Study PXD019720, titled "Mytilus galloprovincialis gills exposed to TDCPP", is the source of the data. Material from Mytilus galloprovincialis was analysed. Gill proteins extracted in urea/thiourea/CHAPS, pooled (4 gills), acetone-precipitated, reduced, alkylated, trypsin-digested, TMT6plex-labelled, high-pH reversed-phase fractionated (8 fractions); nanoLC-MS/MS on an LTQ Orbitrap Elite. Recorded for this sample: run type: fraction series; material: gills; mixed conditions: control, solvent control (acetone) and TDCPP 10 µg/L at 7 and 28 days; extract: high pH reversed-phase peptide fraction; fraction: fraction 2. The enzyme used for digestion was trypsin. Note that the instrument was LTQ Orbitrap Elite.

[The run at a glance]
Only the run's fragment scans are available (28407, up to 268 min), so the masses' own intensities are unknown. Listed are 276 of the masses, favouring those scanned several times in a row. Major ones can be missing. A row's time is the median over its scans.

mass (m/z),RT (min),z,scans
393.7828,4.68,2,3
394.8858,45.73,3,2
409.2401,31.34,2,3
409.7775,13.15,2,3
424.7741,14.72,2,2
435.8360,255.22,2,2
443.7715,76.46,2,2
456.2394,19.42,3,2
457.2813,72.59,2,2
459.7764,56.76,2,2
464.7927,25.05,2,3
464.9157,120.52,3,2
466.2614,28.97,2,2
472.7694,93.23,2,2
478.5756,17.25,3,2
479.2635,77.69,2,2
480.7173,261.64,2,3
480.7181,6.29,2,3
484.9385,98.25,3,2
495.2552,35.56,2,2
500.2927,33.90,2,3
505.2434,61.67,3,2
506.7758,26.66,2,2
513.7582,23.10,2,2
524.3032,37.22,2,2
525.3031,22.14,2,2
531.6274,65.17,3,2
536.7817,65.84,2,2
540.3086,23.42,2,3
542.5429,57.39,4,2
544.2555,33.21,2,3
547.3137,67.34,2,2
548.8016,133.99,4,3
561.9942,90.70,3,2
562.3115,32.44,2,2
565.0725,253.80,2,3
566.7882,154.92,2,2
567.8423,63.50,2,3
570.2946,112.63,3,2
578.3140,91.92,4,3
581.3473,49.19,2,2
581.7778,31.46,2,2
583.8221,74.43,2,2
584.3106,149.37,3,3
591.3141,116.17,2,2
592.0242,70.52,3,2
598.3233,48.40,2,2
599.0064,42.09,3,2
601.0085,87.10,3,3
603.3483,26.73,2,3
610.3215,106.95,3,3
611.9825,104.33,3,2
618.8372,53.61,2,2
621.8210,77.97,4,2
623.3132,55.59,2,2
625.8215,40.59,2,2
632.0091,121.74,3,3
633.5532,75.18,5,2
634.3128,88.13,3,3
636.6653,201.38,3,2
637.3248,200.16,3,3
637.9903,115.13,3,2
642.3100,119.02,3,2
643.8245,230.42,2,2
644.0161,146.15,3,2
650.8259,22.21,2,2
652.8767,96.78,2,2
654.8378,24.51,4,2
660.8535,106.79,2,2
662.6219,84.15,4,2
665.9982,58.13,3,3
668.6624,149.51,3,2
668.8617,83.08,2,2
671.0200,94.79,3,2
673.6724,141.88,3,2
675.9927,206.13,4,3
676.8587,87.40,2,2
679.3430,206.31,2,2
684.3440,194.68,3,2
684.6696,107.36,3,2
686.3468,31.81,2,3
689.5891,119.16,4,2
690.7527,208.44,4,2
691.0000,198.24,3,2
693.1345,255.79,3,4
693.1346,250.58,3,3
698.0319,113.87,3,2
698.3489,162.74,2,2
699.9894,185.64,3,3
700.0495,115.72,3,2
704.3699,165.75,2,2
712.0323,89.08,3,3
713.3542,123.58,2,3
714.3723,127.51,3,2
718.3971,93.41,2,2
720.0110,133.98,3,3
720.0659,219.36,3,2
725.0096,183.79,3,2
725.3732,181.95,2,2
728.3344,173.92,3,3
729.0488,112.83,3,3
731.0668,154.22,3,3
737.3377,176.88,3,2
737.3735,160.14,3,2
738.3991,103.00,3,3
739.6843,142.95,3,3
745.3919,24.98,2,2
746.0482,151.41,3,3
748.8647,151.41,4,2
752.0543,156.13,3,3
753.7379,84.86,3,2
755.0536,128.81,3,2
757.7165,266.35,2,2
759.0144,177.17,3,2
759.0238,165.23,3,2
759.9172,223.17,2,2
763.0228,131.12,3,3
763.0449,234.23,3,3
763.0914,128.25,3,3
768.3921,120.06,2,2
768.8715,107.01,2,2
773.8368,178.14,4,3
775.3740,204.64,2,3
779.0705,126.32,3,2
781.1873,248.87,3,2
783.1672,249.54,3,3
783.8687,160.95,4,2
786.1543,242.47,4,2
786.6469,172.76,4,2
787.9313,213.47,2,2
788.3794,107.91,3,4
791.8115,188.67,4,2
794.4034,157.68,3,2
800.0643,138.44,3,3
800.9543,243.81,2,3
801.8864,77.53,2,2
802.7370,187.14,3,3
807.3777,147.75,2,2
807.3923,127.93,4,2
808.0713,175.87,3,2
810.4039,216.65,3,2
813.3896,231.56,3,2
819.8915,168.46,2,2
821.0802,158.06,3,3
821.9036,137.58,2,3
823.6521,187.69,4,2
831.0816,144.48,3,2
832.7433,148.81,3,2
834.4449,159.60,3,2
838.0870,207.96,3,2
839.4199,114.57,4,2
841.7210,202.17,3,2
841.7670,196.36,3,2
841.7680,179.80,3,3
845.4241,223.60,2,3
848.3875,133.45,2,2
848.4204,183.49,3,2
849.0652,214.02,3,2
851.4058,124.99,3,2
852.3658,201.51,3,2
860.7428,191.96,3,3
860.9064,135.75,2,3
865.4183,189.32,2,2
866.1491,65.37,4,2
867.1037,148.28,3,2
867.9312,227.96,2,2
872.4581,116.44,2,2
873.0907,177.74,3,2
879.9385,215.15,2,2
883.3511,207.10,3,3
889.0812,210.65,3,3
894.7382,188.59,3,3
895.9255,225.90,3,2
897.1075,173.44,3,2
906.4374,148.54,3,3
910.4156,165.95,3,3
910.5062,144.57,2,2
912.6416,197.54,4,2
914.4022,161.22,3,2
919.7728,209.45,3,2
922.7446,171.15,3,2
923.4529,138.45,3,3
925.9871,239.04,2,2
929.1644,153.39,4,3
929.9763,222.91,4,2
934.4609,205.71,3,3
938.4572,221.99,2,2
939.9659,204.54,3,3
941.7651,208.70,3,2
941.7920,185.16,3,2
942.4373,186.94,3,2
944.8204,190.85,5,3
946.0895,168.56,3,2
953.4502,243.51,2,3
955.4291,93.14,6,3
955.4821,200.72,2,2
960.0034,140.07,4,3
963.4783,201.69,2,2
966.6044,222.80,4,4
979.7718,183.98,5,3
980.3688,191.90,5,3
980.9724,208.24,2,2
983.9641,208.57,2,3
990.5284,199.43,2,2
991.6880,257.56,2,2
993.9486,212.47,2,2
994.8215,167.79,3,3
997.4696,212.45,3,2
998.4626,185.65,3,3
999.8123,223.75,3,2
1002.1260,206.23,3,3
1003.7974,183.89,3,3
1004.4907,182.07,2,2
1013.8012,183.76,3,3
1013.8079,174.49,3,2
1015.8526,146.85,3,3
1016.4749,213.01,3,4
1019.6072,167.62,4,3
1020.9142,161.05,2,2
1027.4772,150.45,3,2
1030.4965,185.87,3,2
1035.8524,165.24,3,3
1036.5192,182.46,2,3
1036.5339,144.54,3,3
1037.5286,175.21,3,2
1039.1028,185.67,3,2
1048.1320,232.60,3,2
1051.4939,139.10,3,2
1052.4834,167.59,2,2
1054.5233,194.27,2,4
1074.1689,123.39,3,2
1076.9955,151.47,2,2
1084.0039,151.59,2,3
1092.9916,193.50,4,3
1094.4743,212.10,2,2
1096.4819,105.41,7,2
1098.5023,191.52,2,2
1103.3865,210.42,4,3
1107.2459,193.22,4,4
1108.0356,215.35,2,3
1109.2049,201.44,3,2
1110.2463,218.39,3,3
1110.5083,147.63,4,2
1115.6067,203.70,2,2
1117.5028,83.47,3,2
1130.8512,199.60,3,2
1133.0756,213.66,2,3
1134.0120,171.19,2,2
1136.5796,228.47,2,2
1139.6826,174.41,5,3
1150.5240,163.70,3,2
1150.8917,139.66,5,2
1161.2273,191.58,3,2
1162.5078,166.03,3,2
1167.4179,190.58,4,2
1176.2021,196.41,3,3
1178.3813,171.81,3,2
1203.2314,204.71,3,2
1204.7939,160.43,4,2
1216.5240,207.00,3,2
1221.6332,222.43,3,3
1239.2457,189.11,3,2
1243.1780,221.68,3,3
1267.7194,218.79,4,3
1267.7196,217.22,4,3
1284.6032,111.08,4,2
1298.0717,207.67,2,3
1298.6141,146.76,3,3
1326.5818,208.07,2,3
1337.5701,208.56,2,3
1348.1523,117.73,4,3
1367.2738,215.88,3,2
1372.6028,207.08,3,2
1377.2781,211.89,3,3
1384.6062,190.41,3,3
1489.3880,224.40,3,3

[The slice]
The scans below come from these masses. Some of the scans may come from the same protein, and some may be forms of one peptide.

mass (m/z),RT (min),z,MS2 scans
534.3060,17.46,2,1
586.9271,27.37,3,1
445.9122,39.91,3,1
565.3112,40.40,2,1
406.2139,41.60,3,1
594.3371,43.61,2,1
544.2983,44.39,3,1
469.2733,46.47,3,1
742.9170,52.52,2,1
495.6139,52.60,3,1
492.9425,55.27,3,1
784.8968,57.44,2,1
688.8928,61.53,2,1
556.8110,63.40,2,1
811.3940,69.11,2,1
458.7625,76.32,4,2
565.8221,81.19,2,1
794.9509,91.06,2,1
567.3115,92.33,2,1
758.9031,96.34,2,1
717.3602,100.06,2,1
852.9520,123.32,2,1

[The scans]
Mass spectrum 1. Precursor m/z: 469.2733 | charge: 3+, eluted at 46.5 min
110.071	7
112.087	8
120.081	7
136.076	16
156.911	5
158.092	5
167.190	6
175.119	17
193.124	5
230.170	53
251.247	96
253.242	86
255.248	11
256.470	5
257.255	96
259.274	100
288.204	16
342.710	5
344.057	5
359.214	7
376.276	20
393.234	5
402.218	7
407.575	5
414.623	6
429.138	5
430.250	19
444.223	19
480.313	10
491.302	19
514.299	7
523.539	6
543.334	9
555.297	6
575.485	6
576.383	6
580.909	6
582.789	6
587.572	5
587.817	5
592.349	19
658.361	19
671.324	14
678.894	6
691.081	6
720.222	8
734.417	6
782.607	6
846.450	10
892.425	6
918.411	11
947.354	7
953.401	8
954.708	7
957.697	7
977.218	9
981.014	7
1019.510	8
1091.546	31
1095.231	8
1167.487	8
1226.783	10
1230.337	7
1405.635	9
First choice: [TMT6plex]-EAIDRTDK[TMT6plex] (90%)
Explained peaks: y1 at 376.276, y2 at 491.302, y3 at 592.349, b1 at 359.214, b2 at 430.250, b3 at 543.334, b4 at 658.361, y5-NH3 at 846.450, immonium R-NH3 at 112.087, whole tag at 230.170

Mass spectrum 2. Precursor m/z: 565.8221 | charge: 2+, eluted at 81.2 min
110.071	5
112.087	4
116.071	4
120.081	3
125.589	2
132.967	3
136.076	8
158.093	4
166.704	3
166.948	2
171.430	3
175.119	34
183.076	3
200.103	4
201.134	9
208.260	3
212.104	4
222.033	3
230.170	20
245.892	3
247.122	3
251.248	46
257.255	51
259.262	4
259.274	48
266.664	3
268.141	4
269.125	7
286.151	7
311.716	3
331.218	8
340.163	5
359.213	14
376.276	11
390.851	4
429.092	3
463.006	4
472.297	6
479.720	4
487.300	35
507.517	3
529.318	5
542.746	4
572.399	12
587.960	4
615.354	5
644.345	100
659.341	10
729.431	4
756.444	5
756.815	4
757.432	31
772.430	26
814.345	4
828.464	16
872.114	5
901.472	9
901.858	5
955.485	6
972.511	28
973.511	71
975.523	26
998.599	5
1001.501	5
First choice: [TMT6plex]-EIGDLAQR (99%)
Explained peaks: y1 at 175.119, y4 at 487.300, y6 at 659.341, y7 at 772.430, b1 at 359.213, b2 at 472.297, b3 at 529.318, b4 at 644.345, b5 at 757.432, b6 at 828.464, y1-NH3 at 158.093, y2-NH3 at 286.151, a1 at 331.218, a5 at 729.431, immonium R-NH3 at 112.087, whole tag at 230.170

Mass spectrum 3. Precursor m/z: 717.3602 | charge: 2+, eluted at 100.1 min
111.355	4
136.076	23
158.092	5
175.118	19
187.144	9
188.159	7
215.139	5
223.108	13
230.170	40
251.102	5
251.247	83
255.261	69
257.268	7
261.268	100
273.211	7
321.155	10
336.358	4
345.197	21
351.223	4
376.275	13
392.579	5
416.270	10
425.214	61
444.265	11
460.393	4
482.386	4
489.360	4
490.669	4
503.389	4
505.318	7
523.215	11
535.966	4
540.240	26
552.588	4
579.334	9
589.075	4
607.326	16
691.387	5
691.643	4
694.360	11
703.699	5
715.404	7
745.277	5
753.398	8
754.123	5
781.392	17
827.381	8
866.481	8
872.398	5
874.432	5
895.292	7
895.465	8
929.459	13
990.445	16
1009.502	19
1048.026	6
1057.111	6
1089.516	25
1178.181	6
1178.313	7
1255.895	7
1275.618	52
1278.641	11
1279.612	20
First choice: [TMT6plex]-DVYSSLN[Deamidated]SYR (99%)
Explained peaks: y1 at 175.118, y3 at 425.214, y4 at 540.240, y7 at 827.381, y8 at 990.445, y9 at 1089.516, b1 at 345.197, b2 at 444.265, b3 at 607.326, b4 at 694.360, b5 at 781.392, b7 at 1009.502, y1-NH3 at 158.092, y2-NH3 at 321.155, y4-NH3 at 523.215, a2 at 416.270, a3 at 579.334, a5 at 753.398, immonium Y at 136.076, whole tag at 230.170

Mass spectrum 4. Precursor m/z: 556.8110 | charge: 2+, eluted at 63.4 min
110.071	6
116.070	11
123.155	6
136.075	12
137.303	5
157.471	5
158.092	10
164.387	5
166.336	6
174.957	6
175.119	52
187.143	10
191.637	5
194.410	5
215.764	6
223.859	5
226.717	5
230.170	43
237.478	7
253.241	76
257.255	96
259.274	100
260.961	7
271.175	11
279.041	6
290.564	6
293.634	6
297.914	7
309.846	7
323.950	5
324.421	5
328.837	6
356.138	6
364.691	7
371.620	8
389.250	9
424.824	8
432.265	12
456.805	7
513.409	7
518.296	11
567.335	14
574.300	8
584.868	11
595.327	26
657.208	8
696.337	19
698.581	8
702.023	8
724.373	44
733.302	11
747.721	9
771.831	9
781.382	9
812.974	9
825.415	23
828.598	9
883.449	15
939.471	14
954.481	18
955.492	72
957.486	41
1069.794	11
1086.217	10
First choice: [TMT6plex]-TTYETLR (90%)
Explained peaks: y1 at 175.119, y3 at 389.250, y4 at 518.296, b2 at 432.265, b3 at 595.327, b4 at 724.373, b5 at 825.415, y1-NH3 at 158.092, y2-NH3 at 271.175, a3 at 567.335, immonium Y at 136.075, whole tag at 230.170

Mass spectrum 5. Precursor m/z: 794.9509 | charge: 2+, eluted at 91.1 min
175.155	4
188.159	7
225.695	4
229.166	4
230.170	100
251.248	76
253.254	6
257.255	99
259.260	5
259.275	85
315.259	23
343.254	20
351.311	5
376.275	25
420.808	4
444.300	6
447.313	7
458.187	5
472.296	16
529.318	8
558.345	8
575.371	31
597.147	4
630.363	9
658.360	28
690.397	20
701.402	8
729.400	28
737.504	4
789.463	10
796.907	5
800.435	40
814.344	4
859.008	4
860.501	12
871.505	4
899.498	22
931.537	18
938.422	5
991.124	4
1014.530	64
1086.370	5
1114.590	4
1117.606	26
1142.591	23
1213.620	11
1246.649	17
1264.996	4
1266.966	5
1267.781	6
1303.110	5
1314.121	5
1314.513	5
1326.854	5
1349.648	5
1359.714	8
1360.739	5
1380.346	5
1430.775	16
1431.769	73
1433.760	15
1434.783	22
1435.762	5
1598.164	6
First choice: [TMT6plex]-IEGEAAVDQAK[TMT6plex] (99%)
Explained peaks: y1 at 376.275, y2 at 447.313, y3 at 575.371, y4 at 690.397, y5 at 789.463, y6 at 860.501, y7 at 931.537, y9 at 1117.606, y10 at 1246.649, b1 at 343.254, b2 at 472.296, b3 at 529.318, b4 at 658.360, b5 at 729.400, b6 at 800.435, b7 at 899.498, b8 at 1014.530, b9 at 1142.591, b10 at 1213.620, y3-NH3 at 558.345, a1 at 315.259, a2 at 444.300, a4 at 630.363, a5 at 701.402, a7 at 871.505, a9 at 1114.590, whole tag at 230.170

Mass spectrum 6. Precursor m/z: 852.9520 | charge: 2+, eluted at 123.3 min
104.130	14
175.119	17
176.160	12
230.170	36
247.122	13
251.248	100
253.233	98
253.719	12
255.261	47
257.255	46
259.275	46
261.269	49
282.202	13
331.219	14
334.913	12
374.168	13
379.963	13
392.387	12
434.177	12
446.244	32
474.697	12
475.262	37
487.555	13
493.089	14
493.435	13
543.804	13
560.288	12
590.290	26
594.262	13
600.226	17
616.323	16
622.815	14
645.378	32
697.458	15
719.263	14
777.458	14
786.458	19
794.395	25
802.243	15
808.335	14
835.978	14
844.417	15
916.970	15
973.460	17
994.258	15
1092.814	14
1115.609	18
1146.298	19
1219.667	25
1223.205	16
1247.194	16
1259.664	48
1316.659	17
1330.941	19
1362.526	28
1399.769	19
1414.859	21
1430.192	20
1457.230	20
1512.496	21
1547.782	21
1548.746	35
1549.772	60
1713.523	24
First choice: [TMT6plex]-TDNILTLDDQATR (90%)
Explained peaks: y1 at 175.119, y4 at 475.262, y5 at 590.290, y11 at 1259.664, b1 at 331.219, b2 at 446.244, b3 at 560.288, b5 at 786.458, b8 at 1115.609, whole tag at 230.170

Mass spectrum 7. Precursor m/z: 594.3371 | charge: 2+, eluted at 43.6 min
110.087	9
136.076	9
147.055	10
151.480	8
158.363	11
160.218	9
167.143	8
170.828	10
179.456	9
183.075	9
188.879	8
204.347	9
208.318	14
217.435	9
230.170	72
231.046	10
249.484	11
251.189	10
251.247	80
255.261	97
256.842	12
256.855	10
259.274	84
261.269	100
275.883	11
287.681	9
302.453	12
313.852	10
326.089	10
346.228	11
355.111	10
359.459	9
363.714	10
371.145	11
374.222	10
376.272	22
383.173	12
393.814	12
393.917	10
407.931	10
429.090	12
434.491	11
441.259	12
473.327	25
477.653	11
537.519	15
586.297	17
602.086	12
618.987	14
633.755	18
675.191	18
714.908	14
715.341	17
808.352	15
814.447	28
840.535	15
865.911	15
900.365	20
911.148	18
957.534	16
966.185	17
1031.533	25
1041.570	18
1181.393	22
First choice: [TMT6plex]-GSPDEPK[TMT6plex] (90%)
Explained peaks: y1 at 376.272, y2 at 473.327, y5 at 814.447, b2 at 374.222, b4 at 586.297, b5 at 715.341, a2 at 346.228, whole tag at 230.170

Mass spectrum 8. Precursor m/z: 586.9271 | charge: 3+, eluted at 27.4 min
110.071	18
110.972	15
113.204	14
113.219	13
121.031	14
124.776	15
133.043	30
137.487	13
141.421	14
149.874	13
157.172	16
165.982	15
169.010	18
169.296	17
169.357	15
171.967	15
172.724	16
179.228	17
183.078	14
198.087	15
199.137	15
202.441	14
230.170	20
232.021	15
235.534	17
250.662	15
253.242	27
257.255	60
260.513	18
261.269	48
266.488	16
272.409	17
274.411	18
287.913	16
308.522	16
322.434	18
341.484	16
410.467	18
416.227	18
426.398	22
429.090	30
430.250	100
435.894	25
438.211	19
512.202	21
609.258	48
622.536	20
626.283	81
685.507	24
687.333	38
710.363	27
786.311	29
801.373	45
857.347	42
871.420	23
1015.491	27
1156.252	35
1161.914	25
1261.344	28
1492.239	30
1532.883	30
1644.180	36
First choice: [TMT6plex]-EAPC[Carbamidomethyl]NTAC[Carbamidomethyl]PH[Carbamidomethyl]C[Carbamidomethyl]R (70%) or another sequence or form (30%)
Explained peaks: y4 at 626.283, y5 at 786.311, y6 at 857.347, b2 at 430.250, b4 at 687.333, b5 at 801.373, y3-NH3 at 512.202, y4-NH3 at 609.258, immonium H at 110.071, immonium C(cam) at 133.043, whole tag at 230.170

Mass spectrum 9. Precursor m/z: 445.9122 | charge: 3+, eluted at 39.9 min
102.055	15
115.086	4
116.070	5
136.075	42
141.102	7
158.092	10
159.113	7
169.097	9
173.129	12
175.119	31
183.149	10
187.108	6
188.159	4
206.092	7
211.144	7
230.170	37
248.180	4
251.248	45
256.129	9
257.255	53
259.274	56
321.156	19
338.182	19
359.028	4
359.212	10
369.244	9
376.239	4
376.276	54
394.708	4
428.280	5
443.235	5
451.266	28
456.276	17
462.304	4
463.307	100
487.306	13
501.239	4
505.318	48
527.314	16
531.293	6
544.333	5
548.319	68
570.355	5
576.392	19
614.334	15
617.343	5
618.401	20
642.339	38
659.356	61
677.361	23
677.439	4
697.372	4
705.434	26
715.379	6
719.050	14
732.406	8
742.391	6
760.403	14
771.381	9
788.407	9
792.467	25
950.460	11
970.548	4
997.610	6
First choice: [TMT6plex]-RSADEPIYR (99%)
Explained peaks: y1 at 175.119, y2 at 338.182, y3 at 451.266, y4 at 548.319, y5 at 677.361, y8 at 950.460, b5 at 788.407, b5(2+) at 394.708, b6(2+) at 443.235, y1-NH3 at 158.092, y2-NH3 at 321.156, y4-NH3 at 531.293, b2-NH3 at 456.276, b3-NH3 at 527.314, b4-NH3 at 642.339, b5-NH3 at 771.381, immonium E at 102.055, immonium Y at 136.075, whole tag at 230.170

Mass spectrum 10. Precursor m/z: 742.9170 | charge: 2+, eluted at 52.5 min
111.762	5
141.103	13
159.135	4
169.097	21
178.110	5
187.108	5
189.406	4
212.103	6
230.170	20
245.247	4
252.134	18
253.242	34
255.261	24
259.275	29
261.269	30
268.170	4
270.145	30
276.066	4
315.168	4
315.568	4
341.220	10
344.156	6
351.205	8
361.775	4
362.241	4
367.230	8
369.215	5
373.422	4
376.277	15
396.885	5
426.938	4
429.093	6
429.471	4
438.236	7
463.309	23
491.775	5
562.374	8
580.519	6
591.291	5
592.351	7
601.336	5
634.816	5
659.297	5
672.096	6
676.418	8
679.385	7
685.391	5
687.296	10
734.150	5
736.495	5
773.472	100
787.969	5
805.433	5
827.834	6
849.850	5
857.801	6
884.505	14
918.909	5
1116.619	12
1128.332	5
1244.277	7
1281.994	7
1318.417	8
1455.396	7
First choice: PATVSQQPNVSK[TMT6plex] (99%)
Explained peaks: y1 at 376.277, y2 at 463.309, y3 at 562.374, y4 at 676.418, y5 at 773.472, y8 at 1116.619, b2 at 169.097, b3 at 270.145, b4 at 369.215, y6-NH3 at 884.505, y11-H2O(2+) at 685.391, b3-H2O at 252.134, b4-H2O at 351.205, b5-H2O at 438.236, a2 at 141.103, a4 at 341.220, VS internal at 187.108, PN internal at 212.103, VSQ internal at 315.168, SQQ internal at 344.156, whole tag at 230.170

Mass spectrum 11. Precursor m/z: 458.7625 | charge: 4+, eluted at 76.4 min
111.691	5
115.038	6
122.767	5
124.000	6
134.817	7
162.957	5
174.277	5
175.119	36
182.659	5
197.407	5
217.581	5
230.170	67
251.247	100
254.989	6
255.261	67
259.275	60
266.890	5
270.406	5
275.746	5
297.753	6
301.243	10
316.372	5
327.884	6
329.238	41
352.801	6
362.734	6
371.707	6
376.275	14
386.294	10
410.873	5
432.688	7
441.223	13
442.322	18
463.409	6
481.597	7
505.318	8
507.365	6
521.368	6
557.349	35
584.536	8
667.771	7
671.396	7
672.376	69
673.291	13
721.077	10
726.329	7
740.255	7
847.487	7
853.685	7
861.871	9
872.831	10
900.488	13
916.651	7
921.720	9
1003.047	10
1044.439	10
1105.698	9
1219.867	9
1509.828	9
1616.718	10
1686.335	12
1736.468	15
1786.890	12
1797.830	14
First choice: [TMT6plex]-VIDDIDDRREK[TMT6plex] (95%)
Explained peaks: y1 at 376.275, y2 at 505.318, b1 at 329.238, b2 at 442.322, b3 at 557.349, b4 at 672.376, b6 at 900.488, a1 at 301.243, whole tag at 230.170

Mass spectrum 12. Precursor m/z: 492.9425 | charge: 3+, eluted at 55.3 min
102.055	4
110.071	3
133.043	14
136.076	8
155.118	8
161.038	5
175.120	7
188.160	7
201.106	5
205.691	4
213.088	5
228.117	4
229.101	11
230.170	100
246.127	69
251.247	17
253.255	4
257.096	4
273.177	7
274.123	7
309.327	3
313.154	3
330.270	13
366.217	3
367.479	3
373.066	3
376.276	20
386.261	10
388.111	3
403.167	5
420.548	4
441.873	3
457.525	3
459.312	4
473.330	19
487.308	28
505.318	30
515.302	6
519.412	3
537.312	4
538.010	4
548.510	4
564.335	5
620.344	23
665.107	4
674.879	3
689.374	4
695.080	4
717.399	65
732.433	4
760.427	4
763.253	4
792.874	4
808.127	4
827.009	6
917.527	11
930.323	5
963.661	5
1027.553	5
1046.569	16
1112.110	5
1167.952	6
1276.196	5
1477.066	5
First choice: C[Carbamidomethyl]LEK[TMT6plex]PDEK[TMT6plex] (99%)
Explained peaks: y1 at 376.276, y2 at 505.318, y3 at 620.344, y4 at 717.399, b2 at 274.123, b3 at 403.167, b4 at 760.427, y2-H2O at 487.308, a1 at 133.043, a2 at 246.127, a4 at 732.433, immonium E at 102.055, whole tag at 230.170

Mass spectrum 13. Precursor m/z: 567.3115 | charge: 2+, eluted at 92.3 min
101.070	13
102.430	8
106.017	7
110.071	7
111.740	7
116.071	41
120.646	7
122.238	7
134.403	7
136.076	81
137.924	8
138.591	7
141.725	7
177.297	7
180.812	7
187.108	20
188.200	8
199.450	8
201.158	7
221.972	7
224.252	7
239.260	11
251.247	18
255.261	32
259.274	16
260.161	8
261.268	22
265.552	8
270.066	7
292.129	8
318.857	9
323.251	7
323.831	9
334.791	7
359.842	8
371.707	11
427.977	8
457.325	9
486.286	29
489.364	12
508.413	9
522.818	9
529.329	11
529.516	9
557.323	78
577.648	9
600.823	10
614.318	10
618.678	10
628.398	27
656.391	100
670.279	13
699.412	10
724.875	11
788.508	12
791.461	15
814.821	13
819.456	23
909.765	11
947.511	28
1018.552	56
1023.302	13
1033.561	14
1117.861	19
First choice: [TMT6plex]-GAAGAVYQAP (99%)
Explained peaks: y1 at 116.071, y2 at 187.108, b4 at 486.286, b5 at 557.323, b6 at 656.391, b7 at 819.456, b8 at 947.511, b9 at 1018.552, a5 at 529.329, a6 at 628.398, a7 at 791.461, YQ internal at 292.129, immonium Q at 101.070, immonium Y at 136.076

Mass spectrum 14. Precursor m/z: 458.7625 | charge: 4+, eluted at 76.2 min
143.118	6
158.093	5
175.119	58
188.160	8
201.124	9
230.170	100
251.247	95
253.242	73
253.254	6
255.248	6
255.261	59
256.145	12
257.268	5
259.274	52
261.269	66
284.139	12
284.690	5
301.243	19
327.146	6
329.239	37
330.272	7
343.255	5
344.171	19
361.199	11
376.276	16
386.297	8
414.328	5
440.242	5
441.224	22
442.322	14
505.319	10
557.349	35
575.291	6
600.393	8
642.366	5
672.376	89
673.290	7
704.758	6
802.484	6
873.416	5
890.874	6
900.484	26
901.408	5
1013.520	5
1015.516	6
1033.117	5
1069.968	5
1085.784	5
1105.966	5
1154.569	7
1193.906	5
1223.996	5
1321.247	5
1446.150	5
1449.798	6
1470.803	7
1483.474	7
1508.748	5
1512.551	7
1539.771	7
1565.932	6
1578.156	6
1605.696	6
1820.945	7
Same precursor as scan 11 and at about the same time. Recurring here: scan 11's b1, b2, b3, b4, b6, y1 and y2.
First choice: [TMT6plex]-VIDDIDDRREK[TMT6plex] (99%)
Explained peaks: y1 at 376.276, y2 at 505.319, b1 at 329.239, b2 at 442.322, b3 at 557.349, b4 at 672.376, b6 at 900.484, b7 at 1015.516, a1 at 301.243, a2 at 414.328, whole tag at 230.170

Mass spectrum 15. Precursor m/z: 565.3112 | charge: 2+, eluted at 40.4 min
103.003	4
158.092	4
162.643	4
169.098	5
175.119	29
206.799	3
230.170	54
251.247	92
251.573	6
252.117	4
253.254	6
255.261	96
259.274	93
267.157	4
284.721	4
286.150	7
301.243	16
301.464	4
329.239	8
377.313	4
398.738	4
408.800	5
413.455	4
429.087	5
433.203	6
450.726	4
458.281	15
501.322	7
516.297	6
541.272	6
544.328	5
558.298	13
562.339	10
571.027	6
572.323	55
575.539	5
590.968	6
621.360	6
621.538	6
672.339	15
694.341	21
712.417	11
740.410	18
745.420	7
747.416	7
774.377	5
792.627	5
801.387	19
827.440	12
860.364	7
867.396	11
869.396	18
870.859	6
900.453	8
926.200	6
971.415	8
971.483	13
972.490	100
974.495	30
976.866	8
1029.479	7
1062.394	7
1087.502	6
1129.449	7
First choice: [TMT6plex]-VENPASQR (99%)
Explained peaks: y1 at 175.119, y5 at 558.298, y6 at 672.339, y7 at 801.387, b1 at 329.239, b2 at 458.281, b3 at 572.323, b5 at 740.410, b6 at 827.440, y1-NH3 at 158.092, y2-NH3 at 286.150, y5-NH3 at 541.272, a1 at 301.243, a3 at 544.328, a5 at 712.417, whole tag at 230.170

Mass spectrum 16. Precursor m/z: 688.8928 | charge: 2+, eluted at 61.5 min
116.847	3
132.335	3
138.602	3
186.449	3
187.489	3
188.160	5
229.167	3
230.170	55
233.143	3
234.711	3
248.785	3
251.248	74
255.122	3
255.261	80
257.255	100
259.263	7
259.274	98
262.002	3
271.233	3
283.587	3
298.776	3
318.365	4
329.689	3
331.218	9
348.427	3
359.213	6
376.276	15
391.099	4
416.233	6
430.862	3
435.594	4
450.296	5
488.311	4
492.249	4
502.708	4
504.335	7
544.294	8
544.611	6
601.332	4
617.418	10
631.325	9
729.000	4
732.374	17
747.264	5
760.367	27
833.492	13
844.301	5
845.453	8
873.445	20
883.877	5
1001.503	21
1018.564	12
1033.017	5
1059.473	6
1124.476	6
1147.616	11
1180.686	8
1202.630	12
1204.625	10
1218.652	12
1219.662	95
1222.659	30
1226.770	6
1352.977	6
First choice: [TMT6plex]-EGQSELQK[TMT6plex] (98%)
Explained peaks: y1 at 376.276, y2 at 504.335, y3 at 617.418, y5 at 833.492, y7 at 1018.564, b1 at 359.213, b2 at 416.233, b3 at 544.294, b4 at 631.325, b5 at 760.367, b6 at 873.445, b7 at 1001.503, a1 at 331.218, a5 at 732.374, a6 at 845.453, whole tag at 230.170

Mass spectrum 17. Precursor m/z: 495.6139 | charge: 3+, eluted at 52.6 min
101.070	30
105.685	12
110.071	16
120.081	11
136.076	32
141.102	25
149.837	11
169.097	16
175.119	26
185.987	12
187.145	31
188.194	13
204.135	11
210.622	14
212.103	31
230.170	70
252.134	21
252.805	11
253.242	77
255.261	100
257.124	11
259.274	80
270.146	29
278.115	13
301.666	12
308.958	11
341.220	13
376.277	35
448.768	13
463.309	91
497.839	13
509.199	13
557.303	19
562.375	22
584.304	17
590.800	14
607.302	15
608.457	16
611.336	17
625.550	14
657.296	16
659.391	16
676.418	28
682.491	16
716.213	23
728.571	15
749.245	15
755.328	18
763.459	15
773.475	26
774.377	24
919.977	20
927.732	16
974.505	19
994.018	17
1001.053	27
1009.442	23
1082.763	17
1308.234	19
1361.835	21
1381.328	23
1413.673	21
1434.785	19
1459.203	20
The same neutral mass as scan 10, at another charge and at about the same time. Shared peaks include scan 10's b2, b3, y1, y2, y3, y4 and y5.
First choice: PATVSQQPNVSK[TMT6plex] (99%)
Explained peaks: y1 at 376.277, y2 at 463.309, y3 at 562.375, y4 at 676.418, y5 at 773.475, b2 at 169.097, b3 at 270.146, b6 at 584.304, y4-NH3 at 659.391, b3-H2O at 252.134, a2 at 141.102, immonium Q at 101.070, whole tag at 230.170

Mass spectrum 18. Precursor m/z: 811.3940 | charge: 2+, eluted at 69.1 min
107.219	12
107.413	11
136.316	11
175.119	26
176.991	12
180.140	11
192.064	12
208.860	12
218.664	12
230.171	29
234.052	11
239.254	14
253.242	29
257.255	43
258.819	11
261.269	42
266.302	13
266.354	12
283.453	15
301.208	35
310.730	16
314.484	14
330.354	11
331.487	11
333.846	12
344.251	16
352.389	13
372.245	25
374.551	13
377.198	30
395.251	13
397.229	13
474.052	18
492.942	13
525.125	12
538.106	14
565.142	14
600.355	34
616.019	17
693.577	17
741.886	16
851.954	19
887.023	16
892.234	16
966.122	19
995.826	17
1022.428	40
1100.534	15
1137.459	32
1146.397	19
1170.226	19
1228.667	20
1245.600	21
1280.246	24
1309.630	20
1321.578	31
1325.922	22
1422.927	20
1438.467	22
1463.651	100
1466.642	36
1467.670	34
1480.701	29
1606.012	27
First choice: [TMT6plex]-AALDGNSGGSADAMR (90%)
Explained peaks: y1 at 175.119, y3 at 377.198, y11 at 1022.428, y12 at 1137.459, y14 at 1321.578, b1 at 301.208, b2 at 372.245, b4 at 600.355, b12 at 1245.600, a2 at 344.251, whole tag at 230.171

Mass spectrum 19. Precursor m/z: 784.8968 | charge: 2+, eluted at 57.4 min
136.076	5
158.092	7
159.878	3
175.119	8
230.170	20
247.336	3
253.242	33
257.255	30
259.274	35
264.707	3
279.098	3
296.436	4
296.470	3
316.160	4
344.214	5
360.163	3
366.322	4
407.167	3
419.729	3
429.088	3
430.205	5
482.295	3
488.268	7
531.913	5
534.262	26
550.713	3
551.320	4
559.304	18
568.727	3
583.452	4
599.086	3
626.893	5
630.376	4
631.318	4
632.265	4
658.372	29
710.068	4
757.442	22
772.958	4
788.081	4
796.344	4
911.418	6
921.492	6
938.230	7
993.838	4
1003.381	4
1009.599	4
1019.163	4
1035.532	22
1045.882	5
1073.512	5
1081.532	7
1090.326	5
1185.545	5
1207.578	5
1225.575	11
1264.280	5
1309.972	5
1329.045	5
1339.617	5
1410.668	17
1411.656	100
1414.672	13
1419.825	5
First choice: [TMT6plex]-NSGAVVYDSNTGR (99%)
Explained peaks: y1 at 175.119, y5 at 534.262, y8 at 911.418, y10 at 1081.532, y12 at 1225.575, b1 at 344.214, b3 at 488.268, b4 at 559.304, b5 at 658.372, b6 at 757.442, b8 at 1035.532, y1-NH3 at 158.092, y3-NH3 at 316.160, y4-NH3 at 430.205, y6-NH3 at 632.265, y12-H2O at 1207.578, a5 at 630.376, immonium Y at 136.076, whole tag at 230.170

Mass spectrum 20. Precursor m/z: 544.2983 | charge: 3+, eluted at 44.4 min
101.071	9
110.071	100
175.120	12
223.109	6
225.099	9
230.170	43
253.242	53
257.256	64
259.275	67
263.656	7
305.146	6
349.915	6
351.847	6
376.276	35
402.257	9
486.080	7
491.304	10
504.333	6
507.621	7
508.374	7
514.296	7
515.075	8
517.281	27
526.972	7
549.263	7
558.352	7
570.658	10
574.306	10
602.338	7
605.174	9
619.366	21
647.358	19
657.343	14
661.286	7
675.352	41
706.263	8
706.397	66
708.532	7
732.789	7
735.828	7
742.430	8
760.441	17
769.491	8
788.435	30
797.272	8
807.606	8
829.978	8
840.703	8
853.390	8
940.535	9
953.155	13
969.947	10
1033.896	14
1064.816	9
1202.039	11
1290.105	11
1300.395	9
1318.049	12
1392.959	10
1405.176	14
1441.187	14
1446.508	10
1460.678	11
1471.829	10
First choice: [TMT6plex]-TAN[Deamidated]GTIHSQDK[TMT6plex] (99%)
Explained peaks: y1 at 376.276, y2 at 491.304, y3 at 619.366, y4 at 706.397, b2 at 402.257, b3 at 517.281, b4 at 574.306, b5 at 675.352, b6 at 788.435, y3-NH3 at 602.338, b5-H2O at 657.343, a5 at 647.358, a6 at 760.441, immonium Q at 101.071, immonium H at 110.071, whole tag at 230.170

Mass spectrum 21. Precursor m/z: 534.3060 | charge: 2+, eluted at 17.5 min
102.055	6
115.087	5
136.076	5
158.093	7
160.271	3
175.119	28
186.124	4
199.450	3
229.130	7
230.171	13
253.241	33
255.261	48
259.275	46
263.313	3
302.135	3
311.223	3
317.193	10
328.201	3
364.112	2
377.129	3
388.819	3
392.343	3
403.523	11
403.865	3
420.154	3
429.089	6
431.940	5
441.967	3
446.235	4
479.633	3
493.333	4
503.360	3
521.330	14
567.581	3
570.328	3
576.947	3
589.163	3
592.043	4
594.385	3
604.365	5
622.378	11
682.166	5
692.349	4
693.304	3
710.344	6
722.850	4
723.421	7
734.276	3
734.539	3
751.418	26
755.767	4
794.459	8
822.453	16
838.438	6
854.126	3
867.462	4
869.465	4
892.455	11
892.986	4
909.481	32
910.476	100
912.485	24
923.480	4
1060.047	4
First choice: K[TMT6plex]YTEAAR (80%) or another sequence or form (20%)
Explained peaks: y1 at 175.119, y3 at 317.193, y4 at 446.235, y6 at 710.344, b2 at 521.330, b3 at 622.378, b4 at 751.418, b5 at 822.453, y1-NH3 at 158.093, y2-NH3 at 229.130, b3-H2O at 604.365, a2 at 493.333, a3 at 594.385, a4 at 723.421, a5 at 794.459, TEA internal at 302.135, immonium E at 102.055, immonium Y at 136.076, whole tag at 230.171

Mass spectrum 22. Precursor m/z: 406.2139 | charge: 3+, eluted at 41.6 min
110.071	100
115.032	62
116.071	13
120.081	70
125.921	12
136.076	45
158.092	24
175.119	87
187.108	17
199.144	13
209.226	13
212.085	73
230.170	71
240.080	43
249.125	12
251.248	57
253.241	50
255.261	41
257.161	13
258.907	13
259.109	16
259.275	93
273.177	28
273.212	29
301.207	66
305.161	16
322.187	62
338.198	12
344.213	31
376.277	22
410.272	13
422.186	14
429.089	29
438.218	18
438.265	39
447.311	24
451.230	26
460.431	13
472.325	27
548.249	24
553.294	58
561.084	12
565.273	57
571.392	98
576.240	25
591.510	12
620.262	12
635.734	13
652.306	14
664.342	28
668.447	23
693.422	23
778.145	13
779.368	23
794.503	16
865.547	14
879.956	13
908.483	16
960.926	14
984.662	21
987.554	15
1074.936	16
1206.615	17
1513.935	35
First choice: [TMT6plex]-AHDVNEFR (99%)
Explained peaks: y1 at 175.119, y2 at 322.187, y3 at 451.230, y4 at 565.273, y5 at 664.342, y6 at 779.368, b1 at 301.207, b2 at 438.265, b3 at 553.294, y1-NH3 at 158.092, y2-NH3 at 305.161, y4-NH3 at 548.249, a1 at 273.212, a2 at 410.272, immonium H at 110.071, immonium F at 120.081, whole tag at 230.170

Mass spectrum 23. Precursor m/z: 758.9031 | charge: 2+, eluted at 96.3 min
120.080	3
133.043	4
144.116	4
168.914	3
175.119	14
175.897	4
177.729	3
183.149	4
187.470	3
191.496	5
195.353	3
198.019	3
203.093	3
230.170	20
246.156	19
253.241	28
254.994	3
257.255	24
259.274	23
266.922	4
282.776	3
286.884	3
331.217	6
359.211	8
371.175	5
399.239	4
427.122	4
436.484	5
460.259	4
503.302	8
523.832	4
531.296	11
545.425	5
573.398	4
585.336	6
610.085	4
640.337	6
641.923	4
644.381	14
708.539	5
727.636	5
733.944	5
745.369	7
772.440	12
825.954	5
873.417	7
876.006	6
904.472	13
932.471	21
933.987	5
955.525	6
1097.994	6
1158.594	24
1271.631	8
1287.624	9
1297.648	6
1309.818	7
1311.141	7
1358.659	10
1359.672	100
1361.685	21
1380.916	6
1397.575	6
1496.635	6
First choice: [TMT6plex]-ETALQC[Carbamidomethyl]PLEAR (99%)
Explained peaks: y1 at 175.119, y2 at 246.156, y5 at 585.336, y6 at 745.369, y7 at 873.417, y10 at 1158.594, b1 at 359.211, b2 at 460.259, b3 at 531.296, b4 at 644.381, b5 at 772.440, b6 at 932.471, a1 at 331.217, a3 at 503.302, a6 at 904.472, C[Carbamidomethyl]PL internal at 371.175, immonium C(cam) at 133.043, whole tag at 230.170

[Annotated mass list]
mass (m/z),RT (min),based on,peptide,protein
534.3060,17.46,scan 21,K[TMT6plex]YTEAAR (uncertain),"a variant or close relative of Tropomyosin (P91958), if the peptide is right"
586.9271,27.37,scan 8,[TMT6plex]-EAPC[Carbamidomethyl]NTAC[Carbamidomethyl]PH[Carbamidomethyl]C[Carbamidomethyl]R (uncertain),"Lipopolysaccharide-induced TNF factor 2-a (W5XU93), if the peptide is right"
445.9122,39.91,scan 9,[TMT6plex]-RSADEPIYR,Major vault protein (A0A8B6C847)
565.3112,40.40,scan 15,[TMT6plex]-VENPASQR,Uncharacterized protein (A0A8B6GXC9)
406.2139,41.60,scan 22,[TMT6plex]-AHDVNEFR,"Dynein heavy chain, axonemal (A0A8B6FN07)"
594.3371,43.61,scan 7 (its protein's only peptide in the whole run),[TMT6plex]-GSPDEPK[TMT6plex],Thioredoxin domain-containing protein (A0A8B6DZP1) (rests on one peptide)
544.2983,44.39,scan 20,[TMT6plex]-TAN[Deamidated]GTIHSQDK[TMT6plex],VWFA domain-containing protein (A0A8B6FVB6)
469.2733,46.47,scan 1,[TMT6plex]-EAIDRTDK[TMT6plex],Uncharacterized protein (A0A8B6CXQ1)
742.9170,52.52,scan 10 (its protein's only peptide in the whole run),PATVSQQPNVSK[TMT6plex],Uncharacterized protein (A0A8B6CM42) (rests on one peptide)
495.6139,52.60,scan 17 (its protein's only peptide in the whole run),PATVSQQPNVSK[TMT6plex],Uncharacterized protein (A0A8B6CM42) (rests on one peptide)
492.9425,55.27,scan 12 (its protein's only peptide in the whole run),C[Carbamidomethyl]LEK[TMT6plex]PDEK[TMT6plex],Uncharacterized protein (A0A8B6BYY3) (rests on one peptide)
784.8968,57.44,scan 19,[TMT6plex]-NSGAVVYDSNTGR,Uncharacterized protein (A0A8B6GXC9)
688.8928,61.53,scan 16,[TMT6plex]-EGQSELQK[TMT6plex],VWFA domain-containing protein (A0A8B6HQZ2)
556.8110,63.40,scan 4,[TMT6plex]-TTYETLR,Protocadherin Fat 4 (A0A8B6DLH2)
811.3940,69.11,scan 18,[TMT6plex]-AALDGNSGGSADAMR,VWFA domain-containing protein (A0A8B6HQZ2)
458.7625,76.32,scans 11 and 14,[TMT6plex]-VIDDIDDRREK[TMT6plex],B box-type domain-containing protein (A0A8B6GPE8)
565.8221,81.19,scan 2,[TMT6plex]-EIGDLAQR,"Dynein heavy chain, axonemal (A0A8B6FN07)"
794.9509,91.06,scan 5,[TMT6plex]-IEGEAAVDQAK[TMT6plex],Major vault protein (A0A8B6C847)
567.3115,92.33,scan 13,[TMT6plex]-GAAGAVYQAP,"Collagen, type IV, alpha (A0A8B6EZ83)"
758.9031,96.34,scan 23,[TMT6plex]-ETALQC[Carbamidomethyl]PLEAR,VWFA domain-containing protein (A0A8B6FVB6)
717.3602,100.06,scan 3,[TMT6plex]-DVYSSLN[Deamidated]SYR,Mitochondria-eating protein (A0A8B6E8G2)
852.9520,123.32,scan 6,[TMT6plex]-TDNILTLDDQATR,B box-type domain-containing protein (A0A8B6GPE8)

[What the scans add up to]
- Scans 2 and 22: 2 peptides of Dynein heavy chain, axonemal (MGAL_10B002493, A0A8B6FN07). These scans cover residues 180-187 and 2536-2543 of its 3966 residues.
- Scans 5 and 9: 2 peptides of Major vault protein (MGAL_10B062589, A0A8B6C847). These scans cover residues 6-14 and 726-736 of its 858 residues.
- Scans 6, 11 and 14: 2 peptides of B box-type domain-containing protein (MGAL_10B085314, A0A8B6GPE8). These scans cover residues 145-157 and 198-208 of its 315 residues.
- Scans 15 and 19: 2 peptides of Uncharacterized protein (MGAL_10B004626, A0A8B6GXC9). These scans cover residues 340-352 and 358-365 of its 479 residues.
- Scans 16 and 18: 2 peptides of VWFA domain-containing protein (MGAL_10B041648, A0A8B6HQZ2). These scans cover residues 537-559 of its 692 residues.
- Scans 20 and 23: 2 peptides of VWFA domain-containing protein (MGAL_10B079265, A0A8B6FVB6). These scans cover residues 206-216 and 805-815 of its 1072 residues.